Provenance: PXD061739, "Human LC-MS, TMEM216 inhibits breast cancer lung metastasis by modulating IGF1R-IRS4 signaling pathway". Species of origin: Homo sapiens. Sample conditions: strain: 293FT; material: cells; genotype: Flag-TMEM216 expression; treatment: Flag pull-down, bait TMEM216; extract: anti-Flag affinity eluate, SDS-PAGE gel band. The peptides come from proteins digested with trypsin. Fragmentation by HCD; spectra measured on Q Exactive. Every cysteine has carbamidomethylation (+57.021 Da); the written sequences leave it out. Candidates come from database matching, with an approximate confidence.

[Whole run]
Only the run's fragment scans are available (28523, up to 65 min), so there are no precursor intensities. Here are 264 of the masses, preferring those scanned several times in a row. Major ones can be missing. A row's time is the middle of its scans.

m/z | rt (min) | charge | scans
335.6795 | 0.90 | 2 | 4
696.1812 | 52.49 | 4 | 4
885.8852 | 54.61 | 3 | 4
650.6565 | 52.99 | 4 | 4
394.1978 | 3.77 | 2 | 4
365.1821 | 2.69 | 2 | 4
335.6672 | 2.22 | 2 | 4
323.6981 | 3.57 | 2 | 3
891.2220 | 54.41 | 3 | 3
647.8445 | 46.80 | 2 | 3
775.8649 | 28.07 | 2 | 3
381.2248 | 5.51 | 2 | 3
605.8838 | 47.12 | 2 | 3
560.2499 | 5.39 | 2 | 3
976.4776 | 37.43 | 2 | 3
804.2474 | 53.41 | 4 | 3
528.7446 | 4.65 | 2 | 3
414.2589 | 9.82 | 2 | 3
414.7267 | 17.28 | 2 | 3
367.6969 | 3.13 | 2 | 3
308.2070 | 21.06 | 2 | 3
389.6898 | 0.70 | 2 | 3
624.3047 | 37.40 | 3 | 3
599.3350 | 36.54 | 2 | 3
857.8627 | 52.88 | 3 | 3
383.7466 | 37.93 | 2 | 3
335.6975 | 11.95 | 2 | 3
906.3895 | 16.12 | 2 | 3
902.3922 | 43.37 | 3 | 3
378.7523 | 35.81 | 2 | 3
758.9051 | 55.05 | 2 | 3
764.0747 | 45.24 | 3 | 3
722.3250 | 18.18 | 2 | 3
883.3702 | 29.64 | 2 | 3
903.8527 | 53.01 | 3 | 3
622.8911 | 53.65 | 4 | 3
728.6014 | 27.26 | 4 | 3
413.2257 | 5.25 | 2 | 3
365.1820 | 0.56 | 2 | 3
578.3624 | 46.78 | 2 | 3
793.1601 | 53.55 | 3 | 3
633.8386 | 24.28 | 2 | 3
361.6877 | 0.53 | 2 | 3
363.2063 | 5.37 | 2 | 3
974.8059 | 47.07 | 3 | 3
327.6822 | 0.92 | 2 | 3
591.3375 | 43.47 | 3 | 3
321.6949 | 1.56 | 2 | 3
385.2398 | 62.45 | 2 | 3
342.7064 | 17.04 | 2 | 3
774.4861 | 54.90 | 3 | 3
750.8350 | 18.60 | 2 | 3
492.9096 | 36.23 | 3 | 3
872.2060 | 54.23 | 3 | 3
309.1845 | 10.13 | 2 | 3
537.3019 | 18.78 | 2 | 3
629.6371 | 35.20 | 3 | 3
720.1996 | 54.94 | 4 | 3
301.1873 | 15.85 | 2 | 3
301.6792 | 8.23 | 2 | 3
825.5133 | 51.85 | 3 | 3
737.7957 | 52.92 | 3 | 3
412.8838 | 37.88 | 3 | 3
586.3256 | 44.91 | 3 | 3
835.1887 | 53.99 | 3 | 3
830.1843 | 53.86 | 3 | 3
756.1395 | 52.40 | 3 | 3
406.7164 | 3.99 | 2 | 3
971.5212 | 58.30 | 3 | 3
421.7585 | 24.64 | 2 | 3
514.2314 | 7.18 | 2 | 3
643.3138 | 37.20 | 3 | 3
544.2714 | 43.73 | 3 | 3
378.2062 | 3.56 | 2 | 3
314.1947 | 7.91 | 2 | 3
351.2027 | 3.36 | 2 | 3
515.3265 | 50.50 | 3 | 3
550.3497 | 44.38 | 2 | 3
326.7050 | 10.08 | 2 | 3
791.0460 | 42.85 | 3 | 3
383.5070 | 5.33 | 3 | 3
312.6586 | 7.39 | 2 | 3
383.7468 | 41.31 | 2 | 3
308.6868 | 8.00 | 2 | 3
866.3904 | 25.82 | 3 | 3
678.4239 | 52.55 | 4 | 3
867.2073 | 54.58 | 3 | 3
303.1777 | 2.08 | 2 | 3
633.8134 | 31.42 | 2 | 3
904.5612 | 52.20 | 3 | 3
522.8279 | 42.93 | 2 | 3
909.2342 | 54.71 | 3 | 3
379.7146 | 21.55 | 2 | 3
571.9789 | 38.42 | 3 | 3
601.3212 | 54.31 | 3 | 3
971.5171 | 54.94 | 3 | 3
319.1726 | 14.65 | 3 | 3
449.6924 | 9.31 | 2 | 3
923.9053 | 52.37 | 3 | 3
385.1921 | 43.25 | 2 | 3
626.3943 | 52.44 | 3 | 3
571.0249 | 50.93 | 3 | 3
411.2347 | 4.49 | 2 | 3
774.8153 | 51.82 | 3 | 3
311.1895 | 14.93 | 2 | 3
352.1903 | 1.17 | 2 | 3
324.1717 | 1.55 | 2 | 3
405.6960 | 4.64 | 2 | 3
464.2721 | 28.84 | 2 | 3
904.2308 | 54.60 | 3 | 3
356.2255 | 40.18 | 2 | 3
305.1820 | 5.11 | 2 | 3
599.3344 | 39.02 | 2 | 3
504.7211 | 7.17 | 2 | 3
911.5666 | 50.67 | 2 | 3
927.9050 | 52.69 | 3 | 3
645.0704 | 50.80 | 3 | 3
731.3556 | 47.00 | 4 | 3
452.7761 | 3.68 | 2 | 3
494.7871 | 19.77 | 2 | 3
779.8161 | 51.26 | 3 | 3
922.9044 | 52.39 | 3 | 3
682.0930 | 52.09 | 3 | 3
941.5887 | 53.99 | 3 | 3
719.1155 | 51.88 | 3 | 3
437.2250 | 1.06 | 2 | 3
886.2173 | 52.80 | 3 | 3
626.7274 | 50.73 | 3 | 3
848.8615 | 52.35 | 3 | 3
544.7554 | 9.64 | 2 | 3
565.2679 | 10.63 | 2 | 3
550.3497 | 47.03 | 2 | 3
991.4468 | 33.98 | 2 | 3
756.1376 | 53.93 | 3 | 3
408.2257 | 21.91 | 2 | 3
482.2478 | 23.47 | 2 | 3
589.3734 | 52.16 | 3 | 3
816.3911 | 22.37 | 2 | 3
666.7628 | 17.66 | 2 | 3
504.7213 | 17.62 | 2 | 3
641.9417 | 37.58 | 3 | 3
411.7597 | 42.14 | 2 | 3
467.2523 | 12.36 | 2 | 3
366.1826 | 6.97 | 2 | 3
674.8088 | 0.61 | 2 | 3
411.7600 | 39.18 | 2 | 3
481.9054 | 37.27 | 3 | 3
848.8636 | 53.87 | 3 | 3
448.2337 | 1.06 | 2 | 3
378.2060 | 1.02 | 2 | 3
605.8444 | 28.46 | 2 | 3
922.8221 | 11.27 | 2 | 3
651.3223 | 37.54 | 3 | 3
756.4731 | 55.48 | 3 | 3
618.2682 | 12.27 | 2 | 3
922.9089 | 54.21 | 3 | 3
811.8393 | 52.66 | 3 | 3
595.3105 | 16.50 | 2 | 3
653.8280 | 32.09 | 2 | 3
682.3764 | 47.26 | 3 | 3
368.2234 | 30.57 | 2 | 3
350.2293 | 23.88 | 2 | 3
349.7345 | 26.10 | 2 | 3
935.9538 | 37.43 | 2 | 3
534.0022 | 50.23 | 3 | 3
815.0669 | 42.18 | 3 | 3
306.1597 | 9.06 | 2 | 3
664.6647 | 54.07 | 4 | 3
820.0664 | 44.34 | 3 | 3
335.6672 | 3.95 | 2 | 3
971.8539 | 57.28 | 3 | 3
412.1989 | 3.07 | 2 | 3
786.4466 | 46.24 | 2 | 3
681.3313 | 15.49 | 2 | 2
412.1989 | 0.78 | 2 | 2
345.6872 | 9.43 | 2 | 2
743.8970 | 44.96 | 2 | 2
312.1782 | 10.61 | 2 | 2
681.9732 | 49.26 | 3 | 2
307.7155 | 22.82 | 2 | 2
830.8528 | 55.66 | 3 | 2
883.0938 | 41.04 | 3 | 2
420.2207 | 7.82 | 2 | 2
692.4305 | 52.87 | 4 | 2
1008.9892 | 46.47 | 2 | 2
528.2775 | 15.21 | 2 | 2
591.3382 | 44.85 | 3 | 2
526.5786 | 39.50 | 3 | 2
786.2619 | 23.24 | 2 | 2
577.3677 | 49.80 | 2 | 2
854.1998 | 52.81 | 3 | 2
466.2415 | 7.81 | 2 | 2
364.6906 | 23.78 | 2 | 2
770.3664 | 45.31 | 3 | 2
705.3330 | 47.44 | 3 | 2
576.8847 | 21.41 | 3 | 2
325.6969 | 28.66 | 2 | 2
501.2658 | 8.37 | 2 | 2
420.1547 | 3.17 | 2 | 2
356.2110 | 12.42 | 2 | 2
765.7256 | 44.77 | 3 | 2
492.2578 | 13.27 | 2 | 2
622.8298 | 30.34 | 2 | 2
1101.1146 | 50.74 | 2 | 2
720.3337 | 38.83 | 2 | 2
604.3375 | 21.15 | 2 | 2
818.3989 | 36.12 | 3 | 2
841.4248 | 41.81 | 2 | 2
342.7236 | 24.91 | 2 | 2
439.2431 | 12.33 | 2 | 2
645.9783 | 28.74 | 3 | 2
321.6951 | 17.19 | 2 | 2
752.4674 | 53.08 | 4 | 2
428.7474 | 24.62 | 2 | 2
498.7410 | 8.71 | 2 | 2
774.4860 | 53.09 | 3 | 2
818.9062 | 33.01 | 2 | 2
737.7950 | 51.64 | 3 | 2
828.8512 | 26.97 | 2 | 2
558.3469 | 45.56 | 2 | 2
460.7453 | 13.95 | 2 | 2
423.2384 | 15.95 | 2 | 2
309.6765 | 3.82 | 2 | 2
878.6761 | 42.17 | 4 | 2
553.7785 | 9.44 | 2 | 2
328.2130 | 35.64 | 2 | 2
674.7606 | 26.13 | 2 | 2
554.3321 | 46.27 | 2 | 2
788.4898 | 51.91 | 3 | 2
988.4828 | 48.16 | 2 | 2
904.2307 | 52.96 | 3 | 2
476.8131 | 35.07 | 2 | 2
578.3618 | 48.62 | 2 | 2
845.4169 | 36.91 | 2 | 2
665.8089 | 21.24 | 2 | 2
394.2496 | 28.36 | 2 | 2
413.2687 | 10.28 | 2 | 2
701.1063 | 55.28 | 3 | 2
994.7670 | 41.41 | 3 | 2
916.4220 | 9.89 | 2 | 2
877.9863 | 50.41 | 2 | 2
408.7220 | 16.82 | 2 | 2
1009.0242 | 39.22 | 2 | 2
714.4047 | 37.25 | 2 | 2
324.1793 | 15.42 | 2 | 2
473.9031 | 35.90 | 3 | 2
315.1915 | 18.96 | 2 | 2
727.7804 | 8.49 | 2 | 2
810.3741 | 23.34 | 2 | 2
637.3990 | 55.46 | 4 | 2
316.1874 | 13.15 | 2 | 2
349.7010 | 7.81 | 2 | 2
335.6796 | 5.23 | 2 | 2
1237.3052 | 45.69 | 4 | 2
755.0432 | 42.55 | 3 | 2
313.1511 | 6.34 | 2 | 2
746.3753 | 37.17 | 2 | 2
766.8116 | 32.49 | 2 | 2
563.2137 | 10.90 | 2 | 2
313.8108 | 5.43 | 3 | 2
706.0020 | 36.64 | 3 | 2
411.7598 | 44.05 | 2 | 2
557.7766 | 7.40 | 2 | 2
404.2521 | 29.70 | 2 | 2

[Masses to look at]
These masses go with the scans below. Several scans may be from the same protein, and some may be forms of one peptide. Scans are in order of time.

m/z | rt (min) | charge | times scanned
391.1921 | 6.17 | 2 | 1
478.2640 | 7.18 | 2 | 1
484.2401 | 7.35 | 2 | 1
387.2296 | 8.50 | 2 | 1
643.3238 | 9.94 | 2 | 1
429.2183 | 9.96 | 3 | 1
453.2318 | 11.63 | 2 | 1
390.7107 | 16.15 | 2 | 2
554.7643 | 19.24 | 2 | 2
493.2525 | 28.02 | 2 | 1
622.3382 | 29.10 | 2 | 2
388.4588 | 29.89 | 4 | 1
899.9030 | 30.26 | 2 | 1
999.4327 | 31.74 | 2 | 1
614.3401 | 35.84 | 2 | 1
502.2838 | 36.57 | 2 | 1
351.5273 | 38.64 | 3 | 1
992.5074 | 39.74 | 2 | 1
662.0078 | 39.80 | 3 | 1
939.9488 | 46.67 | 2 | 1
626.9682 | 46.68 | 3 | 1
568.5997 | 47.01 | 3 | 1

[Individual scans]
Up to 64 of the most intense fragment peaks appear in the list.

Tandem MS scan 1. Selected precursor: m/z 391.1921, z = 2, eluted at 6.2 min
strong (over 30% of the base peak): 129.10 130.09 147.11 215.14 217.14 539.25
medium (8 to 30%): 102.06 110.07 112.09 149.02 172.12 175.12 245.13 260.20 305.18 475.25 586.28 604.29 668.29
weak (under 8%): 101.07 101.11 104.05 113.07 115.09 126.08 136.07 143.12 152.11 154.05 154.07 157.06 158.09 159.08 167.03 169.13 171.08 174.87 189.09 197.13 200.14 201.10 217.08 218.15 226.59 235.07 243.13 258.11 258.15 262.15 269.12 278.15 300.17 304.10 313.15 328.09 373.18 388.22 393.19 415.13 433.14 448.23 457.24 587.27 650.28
Peaks accounted for:
147.11: y1 +K
218.15: y2 +A
305.18: y3 +S
539.25: y5 +SM[Oxidation]
668.29: y6 +E
243.13: b2 +LE
129.10: y1-H2O
130.09: y1-NH3
200.14: y2-H2O
388.22: y4-CH4SO
475.25: y5-CH4SO
604.29: y6-CH4SO
650.28: y6-H2O
215.14: a2
101.11: immonium K
102.06: immonium E
104.05: immonium M
Call: LESM[Oxidation]SAK (very high)
Protein: Fanconi anemia group D2 protein (FANCD2, Q9BXW9)

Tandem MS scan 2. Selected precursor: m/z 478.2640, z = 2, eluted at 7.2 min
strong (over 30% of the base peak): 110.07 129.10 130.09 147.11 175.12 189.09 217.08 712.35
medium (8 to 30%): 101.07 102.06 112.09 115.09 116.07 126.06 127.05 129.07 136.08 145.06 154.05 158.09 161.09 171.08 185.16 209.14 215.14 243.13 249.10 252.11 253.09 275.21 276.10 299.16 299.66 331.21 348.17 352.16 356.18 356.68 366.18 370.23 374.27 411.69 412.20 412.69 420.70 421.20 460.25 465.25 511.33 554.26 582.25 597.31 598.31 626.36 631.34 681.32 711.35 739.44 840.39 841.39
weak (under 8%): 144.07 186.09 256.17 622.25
Peaks accounted for:
147.11: y1 +K
275.21: y2 +K
374.27: y3 +V
511.33: y4 +H
256.17: y4^2
626.36: y5 +D
739.44: y6 +I
370.23: y6^2
217.08: b2 +SE
582.25: b5 +IDH
681.32: b6 +V
129.10: y1-H2O
130.09: y1-NH3
189.09: a2
554.26: a5
352.16: int(DHV)
366.18: int(IDH)
465.25: int(IDHV)
102.06: immonium E
110.07: immonium H
Call: SEIDHVKK (very high)
Protein: Keratin, type II cytoskeletal 6A (KRT6A, P02538) (or a close relative), a common contaminant

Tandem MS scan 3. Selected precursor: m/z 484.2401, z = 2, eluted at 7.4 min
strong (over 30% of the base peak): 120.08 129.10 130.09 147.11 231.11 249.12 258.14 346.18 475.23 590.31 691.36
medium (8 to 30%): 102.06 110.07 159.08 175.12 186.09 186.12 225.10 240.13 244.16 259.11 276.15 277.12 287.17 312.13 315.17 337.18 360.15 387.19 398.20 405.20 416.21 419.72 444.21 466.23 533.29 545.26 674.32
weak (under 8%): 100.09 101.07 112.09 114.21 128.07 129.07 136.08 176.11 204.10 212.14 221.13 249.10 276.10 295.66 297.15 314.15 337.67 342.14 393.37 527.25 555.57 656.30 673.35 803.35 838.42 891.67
Peaks accounted for:
147.11: y1 +K
276.15: y2 +E
405.20: y3 +E
533.29: y4 +K
590.31: y5 +G
295.66: y5^2
691.36: y6 +T
346.18: y6^2
838.42: y7 +F
419.72: y7^2
277.12: b2 +EF
129.10: y1-H2O
130.09: y1-NH3
258.14: y2-H2O
387.19: y3-H2O
673.35: y6-H2O
337.18: y6-H2O^2
337.67: y6-NH3^2
259.11: b2-H2O
360.15: b3-H2O
674.32: b6-H2O
803.35: b7-H2O
102.06: a1
249.12: a2
475.23: precursor-H2O^2
159.08: int(TG)
186.12: int(GK)
287.17: int(TGK)
297.15: int(GKE-H2O)
315.17: int(GKE)
416.21: int(TGKE)
444.21: int(GKEE)
120.08: immonium F
Call: EFTGKEEK (very high)
Protein: Fanconi anemia group D2 protein (FANCD2, Q9BXW9)

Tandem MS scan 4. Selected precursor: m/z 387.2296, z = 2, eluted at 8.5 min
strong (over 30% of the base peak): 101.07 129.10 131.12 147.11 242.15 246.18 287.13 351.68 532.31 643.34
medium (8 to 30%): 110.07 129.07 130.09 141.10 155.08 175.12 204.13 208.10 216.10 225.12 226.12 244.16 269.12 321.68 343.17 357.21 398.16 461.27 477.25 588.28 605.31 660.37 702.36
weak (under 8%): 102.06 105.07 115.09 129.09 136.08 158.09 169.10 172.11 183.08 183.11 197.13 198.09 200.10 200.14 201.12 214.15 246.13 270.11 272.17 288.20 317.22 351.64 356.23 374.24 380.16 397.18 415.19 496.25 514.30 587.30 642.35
Peaks accounted for:
147.11: y1 +K
246.18: y2 +V
374.24: y3 +Q
461.27: y4 +S
532.31: y5 +A
660.37: y6 +Q
242.15: b2 +LQ
129.10: y1-H2O
130.09: y1-NH3
356.23: y3-H2O
357.21: y3-NH3
514.30: y5-H2O
642.35: y6-H2O
643.34: y6-NH3
321.68: y6-H2O^2
225.12: b2-NH3
214.15: a2
269.12: int(QAS-H2O)
287.13: int(QAS)
415.19: int(QASQ)
101.07: immonium Q
Call: LQASQVK (very high)
Protein: Fanconi anemia group D2 protein (FANCD2, Q9BXW9)

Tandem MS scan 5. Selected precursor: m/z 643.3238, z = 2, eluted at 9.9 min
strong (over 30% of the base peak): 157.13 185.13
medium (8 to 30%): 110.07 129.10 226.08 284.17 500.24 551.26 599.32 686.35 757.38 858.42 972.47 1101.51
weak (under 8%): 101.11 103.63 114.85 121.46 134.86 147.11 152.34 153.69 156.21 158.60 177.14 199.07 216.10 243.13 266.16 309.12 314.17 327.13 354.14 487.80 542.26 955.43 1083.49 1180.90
Peaks accounted for:
147.11: y1 +K
284.17: y2 +H
500.24: y4 +SE
599.32: y5 +V
686.35: y6 +S
757.38: y7 +A
858.42: y8 +T
972.47: y9 +N
1101.51: y10 +E
551.26: y10^2
185.13: b2 +AI
314.17: b3 +E
129.10: y1-H2O
266.16: y2-H2O
542.26: y10-H2O^2
157.13: a2
216.10: int(NT)
243.13: int(IE)
354.14: int(SEH)
110.07: immonium H
Call: AIENTASVSEHK (very high)
Protein: Fanconi anemia group D2 protein (FANCD2, Q9BXW9)

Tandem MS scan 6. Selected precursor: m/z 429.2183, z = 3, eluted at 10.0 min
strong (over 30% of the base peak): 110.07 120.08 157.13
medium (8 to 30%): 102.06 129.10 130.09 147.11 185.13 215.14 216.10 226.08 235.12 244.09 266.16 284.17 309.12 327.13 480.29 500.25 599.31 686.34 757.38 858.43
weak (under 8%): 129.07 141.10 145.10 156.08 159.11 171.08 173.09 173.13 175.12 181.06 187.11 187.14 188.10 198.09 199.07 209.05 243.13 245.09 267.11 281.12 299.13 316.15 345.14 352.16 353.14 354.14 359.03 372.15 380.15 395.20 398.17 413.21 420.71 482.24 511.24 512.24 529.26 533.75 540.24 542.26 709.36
Same neutral mass as scan 5, at another charge and at about the same time. The peaks in common include that scan's b2, y1, y2, y4, y5, y6, y7 and y8.
Peaks accounted for:
147.11: y1 +K
284.17: y2 +H
413.21: y3 +E
500.25: y4 +S
599.31: y5 +V
686.34: y6 +S
757.38: y7 +A
858.43: y8 +T
185.13: b2 +AI
529.26: b5 +ENT
129.10: y1-H2O
130.09: y1-NH3
266.16: y2-H2O
395.20: y3-H2O
482.24: y4-H2O
420.71: y8-H2O^2
542.26: y10-H2O^2
511.24: b5-H2O
157.13: a2
145.10: int(TA-CO)
159.11: int(SV-CO)
173.09: int(TA)
187.11: int(SV)
188.10: int(NT-CO)
198.09: int(NT-H2O)
215.14: int(IE-CO)
216.10: int(NT)
226.08: int(EN-H2O)
243.13: int(IE)
244.09: int(EN)
267.11: int(EH)
316.15: int(VSE)
327.13: int(ENT-H2O)
345.14: int(ENT)
354.14: int(SEH)
102.06: immonium E
110.07: immonium H
Call: AIENTASVSEHK (very high)
Protein: Fanconi anemia group D2 protein (FANCD2, Q9BXW9)

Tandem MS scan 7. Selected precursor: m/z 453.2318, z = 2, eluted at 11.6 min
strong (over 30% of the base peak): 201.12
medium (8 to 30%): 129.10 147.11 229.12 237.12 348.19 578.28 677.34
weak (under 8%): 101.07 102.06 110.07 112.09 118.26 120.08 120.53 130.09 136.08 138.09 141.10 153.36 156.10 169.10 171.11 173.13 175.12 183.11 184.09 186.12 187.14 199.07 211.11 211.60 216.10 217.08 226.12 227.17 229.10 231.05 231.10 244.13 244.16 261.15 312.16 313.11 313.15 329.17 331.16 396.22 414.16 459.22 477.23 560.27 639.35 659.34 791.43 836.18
Peaks accounted for:
147.11: y1 +K
261.15: y2 +N
348.19: y3 +S
477.23: y4 +E
578.28: y5 +T
677.34: y6 +V
229.12: b2 +DI
129.10: y1-H2O
130.09: y1-NH3
244.13: y2-NH3
331.16: y3-NH3
459.22: y4-H2O
560.27: y5-H2O
659.34: y6-H2O
211.11: b2-H2O
201.12: a2
231.10: int(TE)
102.06: immonium E
Call: DIVTESNK (very high)
Protein: Protein VAC14 homolog (VAC14, Q08AM6)

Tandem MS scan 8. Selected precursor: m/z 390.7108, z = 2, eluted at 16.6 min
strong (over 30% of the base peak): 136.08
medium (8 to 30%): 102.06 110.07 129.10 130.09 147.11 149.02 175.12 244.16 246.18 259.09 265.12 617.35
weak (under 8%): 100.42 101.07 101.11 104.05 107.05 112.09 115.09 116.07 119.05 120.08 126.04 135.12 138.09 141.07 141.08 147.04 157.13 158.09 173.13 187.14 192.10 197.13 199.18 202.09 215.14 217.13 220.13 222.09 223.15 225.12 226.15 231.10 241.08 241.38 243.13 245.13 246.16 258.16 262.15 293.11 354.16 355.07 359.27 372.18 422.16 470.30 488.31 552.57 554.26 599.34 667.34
Peaks accounted for: no ion series assigned
Call: none found

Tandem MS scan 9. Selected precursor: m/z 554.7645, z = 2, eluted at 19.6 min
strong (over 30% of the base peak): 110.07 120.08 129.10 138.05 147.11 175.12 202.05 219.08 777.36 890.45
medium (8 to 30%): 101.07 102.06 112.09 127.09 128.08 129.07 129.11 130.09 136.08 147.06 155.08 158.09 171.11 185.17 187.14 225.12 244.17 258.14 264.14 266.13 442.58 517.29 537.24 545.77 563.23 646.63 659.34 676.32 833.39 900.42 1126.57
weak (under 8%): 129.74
Peaks accounted for:
175.12: y1 +R
563.23: y4 +NNC
676.32: y5 +L
777.36: y6 +T
890.45: y7 +L
219.08: b2 +AM[Oxidation]
158.09: y1-NH3
155.08: b2-CH4SO
112.09: immonium R-NH3
Call: AM[Oxidation]LTLNNCR (very high)
Protein: Fanconi anemia group D2 protein (FANCD2, Q9BXW9)

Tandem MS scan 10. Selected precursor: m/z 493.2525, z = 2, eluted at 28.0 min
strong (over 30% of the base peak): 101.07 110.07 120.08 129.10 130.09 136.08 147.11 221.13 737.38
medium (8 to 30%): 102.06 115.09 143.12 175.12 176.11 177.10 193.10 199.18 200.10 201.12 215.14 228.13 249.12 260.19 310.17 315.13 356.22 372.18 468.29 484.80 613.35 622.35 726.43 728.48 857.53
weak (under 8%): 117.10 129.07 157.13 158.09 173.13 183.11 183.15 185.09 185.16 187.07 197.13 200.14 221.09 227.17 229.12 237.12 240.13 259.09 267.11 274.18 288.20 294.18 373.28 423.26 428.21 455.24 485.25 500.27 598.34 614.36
Peaks accounted for:
147.11: y1 +K
310.17: y2 +Y
423.26: y3 +L
622.35: y5 +AQ
737.38: y6 +D
249.12: b2 +TF
129.10: y1-H2O
130.09: y1-NH3
221.13: a2
315.13: int(DAQ)
428.21: int(DAQL)
101.07: immonium Q
120.08: immonium F
136.08: immonium Y
Call: TFDAQLYK (very high)
Protein: ATP-binding cassette sub-family C member 10 (ABCC10, Q5T3U5)

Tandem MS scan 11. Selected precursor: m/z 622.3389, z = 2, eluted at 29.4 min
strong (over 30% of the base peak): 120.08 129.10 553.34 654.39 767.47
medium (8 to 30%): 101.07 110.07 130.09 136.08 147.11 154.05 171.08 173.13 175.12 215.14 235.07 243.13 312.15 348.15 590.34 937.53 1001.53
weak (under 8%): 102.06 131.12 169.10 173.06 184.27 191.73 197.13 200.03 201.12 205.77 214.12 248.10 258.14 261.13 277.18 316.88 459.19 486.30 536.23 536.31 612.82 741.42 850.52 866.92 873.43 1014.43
Peaks accounted for:
175.12: y1 +R
553.34: y5
277.18: y5^2
654.39: y6 +T
767.47: y7 +L
1001.53: y9 +SM[Oxidation]
243.13: b2 +LE
536.31: y5-NH3
312.15: b3-H2O
459.19: b4-H2O
215.14: a2
590.34: precursor-CH4SO^2
235.07: int(SM[Oxidation])
261.13: int(M[Oxidation]L)
348.15: int(SM[Oxidation]L)
102.06: immonium E
Call: LESM[Oxidation]LTPPIAR (very high)
Protein: Fanconi anemia group D2 protein (FANCD2, Q9BXW9)

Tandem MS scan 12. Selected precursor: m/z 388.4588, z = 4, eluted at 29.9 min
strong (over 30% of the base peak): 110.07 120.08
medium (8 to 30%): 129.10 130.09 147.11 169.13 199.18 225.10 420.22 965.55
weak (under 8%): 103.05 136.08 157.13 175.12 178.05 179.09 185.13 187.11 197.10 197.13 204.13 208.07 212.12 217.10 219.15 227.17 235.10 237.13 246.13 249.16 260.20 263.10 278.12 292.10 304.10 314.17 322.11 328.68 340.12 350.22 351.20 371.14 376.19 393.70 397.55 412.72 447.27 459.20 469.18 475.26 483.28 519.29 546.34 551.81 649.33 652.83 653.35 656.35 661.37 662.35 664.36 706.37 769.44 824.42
Peaks accounted for:
147.11: y1 +K
260.20: y2 +L
420.22: y3 +C
519.29: y4 +V
656.35: y5 +H
328.68: y5^2
769.44: y6 +L
965.55: y8 +PV
483.28: y8^2
551.81: y9^2 +H
129.10: y1-H2O
130.09: y1-NH3
219.15: a2
169.13: int(PV-CO)
197.10: int(SH-CO)
197.13: int(PV)
225.10: int(SH)
235.10: int(FD-CO)
237.13: int(HV)
263.10: int(FD)
322.11: int(DSH-H2O)
340.12: int(DSH)
350.22: int(VLH)
447.27: int(HPVL)
546.34: int(PVLHV)
706.37: int(PVLHVC)
110.07: immonium H
120.08: immonium F
Call: VFDSHPVLHVCLK (very high)
Protein: Fanconi anemia group D2 protein (FANCD2, Q9BXW9)

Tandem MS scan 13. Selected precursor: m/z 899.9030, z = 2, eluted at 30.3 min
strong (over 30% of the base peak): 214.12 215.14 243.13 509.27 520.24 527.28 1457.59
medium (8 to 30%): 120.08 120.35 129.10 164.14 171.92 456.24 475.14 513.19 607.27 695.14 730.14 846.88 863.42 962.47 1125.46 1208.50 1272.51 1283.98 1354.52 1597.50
Peaks accounted for:
520.24: y4
607.27: y5 +S
1125.46: y9
1272.51: y10 +F
1457.59: y12 +NA
243.13: b2 +EI
456.24: b4 +VN
527.28: b5 +A
129.10: y1-H2O
509.27: b5-H2O
215.14: a2
214.12: int(VN)
120.08: immonium F
Call: EIVNAFCQETSPEM[Oxidation]K (very high)
Protein: Fanconi anemia group D2 protein (FANCD2, Q9BXW9)

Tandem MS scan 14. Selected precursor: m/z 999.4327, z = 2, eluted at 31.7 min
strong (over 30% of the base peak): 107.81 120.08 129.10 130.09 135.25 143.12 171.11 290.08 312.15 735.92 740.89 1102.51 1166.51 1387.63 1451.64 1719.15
Peaks accounted for:
1166.51: y9
1451.64: y12 +PST
171.11: b2 +GL
129.10: y1-H2O
130.09: y1-NH3
1102.51: y9-CH4SO
143.12: a2
290.08: int(EC)
120.08: immonium F
Call: GLECSPSTPTM[Oxidation]NSYFYK (low)
Protein: Protein VAC14 homolog (VAC14, Q08AM6), if the peptide is right

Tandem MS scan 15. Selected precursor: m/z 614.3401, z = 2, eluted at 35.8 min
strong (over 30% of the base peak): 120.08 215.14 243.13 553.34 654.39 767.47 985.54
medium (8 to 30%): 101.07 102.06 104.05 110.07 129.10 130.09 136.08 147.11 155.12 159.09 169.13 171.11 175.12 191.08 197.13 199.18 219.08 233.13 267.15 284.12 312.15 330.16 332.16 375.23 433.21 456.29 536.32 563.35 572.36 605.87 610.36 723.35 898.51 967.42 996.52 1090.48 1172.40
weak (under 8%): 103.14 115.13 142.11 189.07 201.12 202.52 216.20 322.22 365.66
Against scan 11, the neutral mass is about 16.00 Da lighter. The peaks in common include that scan's b2, y1, y5, y6 and y7. Shifted by that mass: scan 11's y9 to 985.54.
Peaks accounted for:
175.12: y1 +R
456.29: y4 +PIA
553.34: y5 +P
654.39: y6 +T
767.47: y7 +L
898.51: y8 +M
985.54: y9 +S
243.13: b2 +LE
330.16: b3 +S
536.32: y5-NH3
312.15: b3-H2O
215.14: a2
191.08: int(SM-CO)
219.08: int(SM)
332.16: int(SML)
433.21: int(SMLT)
102.06: immonium E
104.05: immonium M
Call: LESMLTPPIAR (very high)
Protein: Fanconi anemia group D2 protein (FANCD2, Q9BXW9)

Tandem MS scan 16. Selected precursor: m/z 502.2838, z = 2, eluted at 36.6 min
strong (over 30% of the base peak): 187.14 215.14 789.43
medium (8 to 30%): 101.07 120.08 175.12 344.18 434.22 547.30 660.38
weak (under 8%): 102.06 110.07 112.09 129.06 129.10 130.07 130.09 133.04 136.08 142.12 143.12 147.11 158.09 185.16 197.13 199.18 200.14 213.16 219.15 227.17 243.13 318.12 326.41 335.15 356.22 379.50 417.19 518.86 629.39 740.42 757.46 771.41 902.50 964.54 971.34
Peaks accounted for:
175.12: y1 +R
335.15: y2 +C
434.22: y3 +V
547.30: y4 +L
660.38: y5 +L
789.43: y6 +E
215.14: b2 +TL
344.18: b3 +E
158.09: y1-NH3
318.12: y2-NH3
417.19: y3-NH3
771.41: y6-H2O
197.13: b2-H2O
187.14: a2
185.16: int(LV-CO)
199.18: int(LL-CO)
213.16: int(LV)
227.17: int(LL)
243.13: int(LE)
356.22: int(LEL)
102.06: immonium E
112.09: immonium R-NH3
133.04: immonium C(cam)
Call: TLELLVCR (very high)
Protein: Fanconi anemia group D2 protein (FANCD2, Q9BXW9)

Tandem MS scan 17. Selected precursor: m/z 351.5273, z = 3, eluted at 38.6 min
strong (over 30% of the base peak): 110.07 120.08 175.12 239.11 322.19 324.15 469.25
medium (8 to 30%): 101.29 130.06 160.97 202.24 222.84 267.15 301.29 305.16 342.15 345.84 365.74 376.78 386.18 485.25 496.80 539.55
Peaks accounted for:
175.12: y1 +R
322.19: y2 +F
469.25: y3 +F
239.11: b2 +HT
386.18: b3 +F
485.25: b4 +V
305.16: y2-NH3
110.07: immonium H
120.08: immonium F
Call: HTFVVFFR (very high)
Protein: Fanconi anemia group D2 protein (FANCD2, Q9BXW9)

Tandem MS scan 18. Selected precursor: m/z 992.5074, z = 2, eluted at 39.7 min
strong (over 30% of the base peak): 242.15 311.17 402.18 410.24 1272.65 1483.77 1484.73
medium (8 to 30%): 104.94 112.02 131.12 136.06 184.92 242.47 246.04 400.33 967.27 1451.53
Peaks accounted for:
1272.65: y11
1483.77: y13 +PN
242.15: b2 +LQ
402.18: b3 +C
311.17: int(VPN)
Call: LQCVPNPELLQTEDSLK (high)
Protein: Protein VAC14 homolog (VAC14, Q08AM6)

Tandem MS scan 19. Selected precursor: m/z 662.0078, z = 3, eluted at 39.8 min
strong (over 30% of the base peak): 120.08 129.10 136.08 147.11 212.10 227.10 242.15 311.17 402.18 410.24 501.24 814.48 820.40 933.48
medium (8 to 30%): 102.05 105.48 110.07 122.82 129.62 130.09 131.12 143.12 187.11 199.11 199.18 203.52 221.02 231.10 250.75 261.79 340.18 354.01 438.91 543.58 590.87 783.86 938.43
Peaks accounted for:
147.11: y1 +K
820.40: y7
933.48: y8 +L
242.15: b2 +LQ
402.18: b3 +C
501.24: b4 +V
938.43: b8
129.10: y1-H2O
130.09: y1-NH3
311.17: int(VPN)
340.18: int(PEL)
102.05: immonium E
Call: LQCVPNPELLQTEDSLK (high)
Protein: Protein VAC14 homolog (VAC14, Q08AM6)

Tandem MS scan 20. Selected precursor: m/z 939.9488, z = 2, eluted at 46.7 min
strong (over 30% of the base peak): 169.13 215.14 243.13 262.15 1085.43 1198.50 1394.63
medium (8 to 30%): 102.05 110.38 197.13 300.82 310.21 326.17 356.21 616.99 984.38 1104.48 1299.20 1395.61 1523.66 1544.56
Peaks accounted for:
262.15: y2 +SR
984.38: y8
1085.43: y9 +T
1198.50: y10 +L
1394.63: y12 +PV
1523.66: y13 +E
243.13: b2 +EL
356.21: b3 +I
102.05: a1
215.14: a2
169.13: int(PV-CO)
197.13: int(PV)
310.21: int(PVL)
Call: ELIEPVLTCFNDADSR (high)
Protein: Protein VAC14 homolog (VAC14, Q08AM6)

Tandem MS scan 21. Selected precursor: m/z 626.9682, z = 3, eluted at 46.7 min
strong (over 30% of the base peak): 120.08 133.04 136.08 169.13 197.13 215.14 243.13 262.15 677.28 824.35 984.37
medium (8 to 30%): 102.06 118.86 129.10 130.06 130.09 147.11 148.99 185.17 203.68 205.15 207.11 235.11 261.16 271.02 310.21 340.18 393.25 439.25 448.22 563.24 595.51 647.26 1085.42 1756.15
The same neutral mass as scan 20, at another charge and at about the same time. The peaks in common include that scan's b2, y2, y8 and y9.
Peaks accounted for:
262.15: y2 +SR
448.22: y4 +AD
563.24: y5 +D
677.28: y6 +N
824.35: y7 +F
984.37: y8 +C
1085.42: y9 +T
243.13: b2 +EL
102.06: a1
215.14: a2
169.13: int(PV-CO)
197.13: int(PV)
310.21: int(PVL)
439.25: int(IEPV)
120.08: immonium F
133.04: immonium C(cam)
Call: ELIEPVLTCFNDADSR (very high)
Protein: Protein VAC14 homolog (VAC14, Q08AM6)

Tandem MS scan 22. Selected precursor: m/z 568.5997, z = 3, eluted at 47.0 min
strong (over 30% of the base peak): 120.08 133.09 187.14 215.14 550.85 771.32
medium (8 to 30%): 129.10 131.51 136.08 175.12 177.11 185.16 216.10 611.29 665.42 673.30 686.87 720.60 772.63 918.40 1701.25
Peaks accounted for:
175.12: y1 +R
611.29: y4 +CLY
771.32: y5 +C
918.40: y6 +F
215.14: b2 +TL
187.14: a2
216.10: int(SQ)
120.08: immonium F
136.08: immonium Y
Call: TLESQNLFCCLYR (high)
Protein: Protein VAC14 homolog (VAC14, Q08AM6)

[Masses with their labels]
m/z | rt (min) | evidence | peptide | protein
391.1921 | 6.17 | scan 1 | LESM[Oxidation]SAK | FANCD2
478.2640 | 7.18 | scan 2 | SEIDHVKK | KRT6A (or a close relative), a contaminant
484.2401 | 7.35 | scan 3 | EFTGKEEK | FANCD2
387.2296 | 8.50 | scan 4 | LQASQVK | FANCD2
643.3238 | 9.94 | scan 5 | AIENTASVSEHK | FANCD2
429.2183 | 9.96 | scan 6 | AIENTASVSEHK | FANCD2
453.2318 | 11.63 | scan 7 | DIVTESNK | VAC14
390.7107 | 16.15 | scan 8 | not assigned | -
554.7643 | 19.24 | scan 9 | AM[Oxidation]LTLNNCR | FANCD2
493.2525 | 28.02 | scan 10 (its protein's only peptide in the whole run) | TFDAQLYK | ABCC10 (rests on one peptide)
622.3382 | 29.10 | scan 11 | LESM[Oxidation]LTPPIAR | FANCD2
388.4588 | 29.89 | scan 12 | VFDSHPVLHVCLK | FANCD2
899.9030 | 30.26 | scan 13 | EIVNAFCQETSPEM[Oxidation]K | FANCD2
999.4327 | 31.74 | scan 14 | GLECSPSTPTM[Oxidation]NSYFYK (uncertain) | VAC14, if the peptide is right
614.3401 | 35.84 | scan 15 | LESMLTPPIAR | FANCD2
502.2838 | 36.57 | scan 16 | TLELLVCR | FANCD2
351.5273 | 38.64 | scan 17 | HTFVVFFR | FANCD2
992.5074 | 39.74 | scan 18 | LQCVPNPELLQTEDSLK | VAC14
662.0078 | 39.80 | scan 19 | LQCVPNPELLQTEDSLK | VAC14
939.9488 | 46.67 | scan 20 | ELIEPVLTCFNDADSR | VAC14
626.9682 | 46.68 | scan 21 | ELIEPVLTCFNDADSR | VAC14
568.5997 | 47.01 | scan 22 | TLESQNLFCCLYR | VAC14

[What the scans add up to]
- Scans 1, 3, 4, 5, 6, 9, 11, 12, 13, 15, 16 and 17: 10 peptides of Fanconi anemia group D2 protein (FANCD2, Q9BXW9). These scans cover residues 316-322, 367-378, 771-777, 795-809, 906-913, 976-986, 1229-1236, 1284-1296, 1363-1370 and 1373-1381 of its 1451 residues.
- Scans 7, 18, 19, 20, 21 and 22: 4 peptides of Protein VAC14 homolog (VAC14, Q08AM6). These scans cover residues 93-108, 163-170, 611-623 and 717-733 of its 782 residues. Scan 14 may belong here too.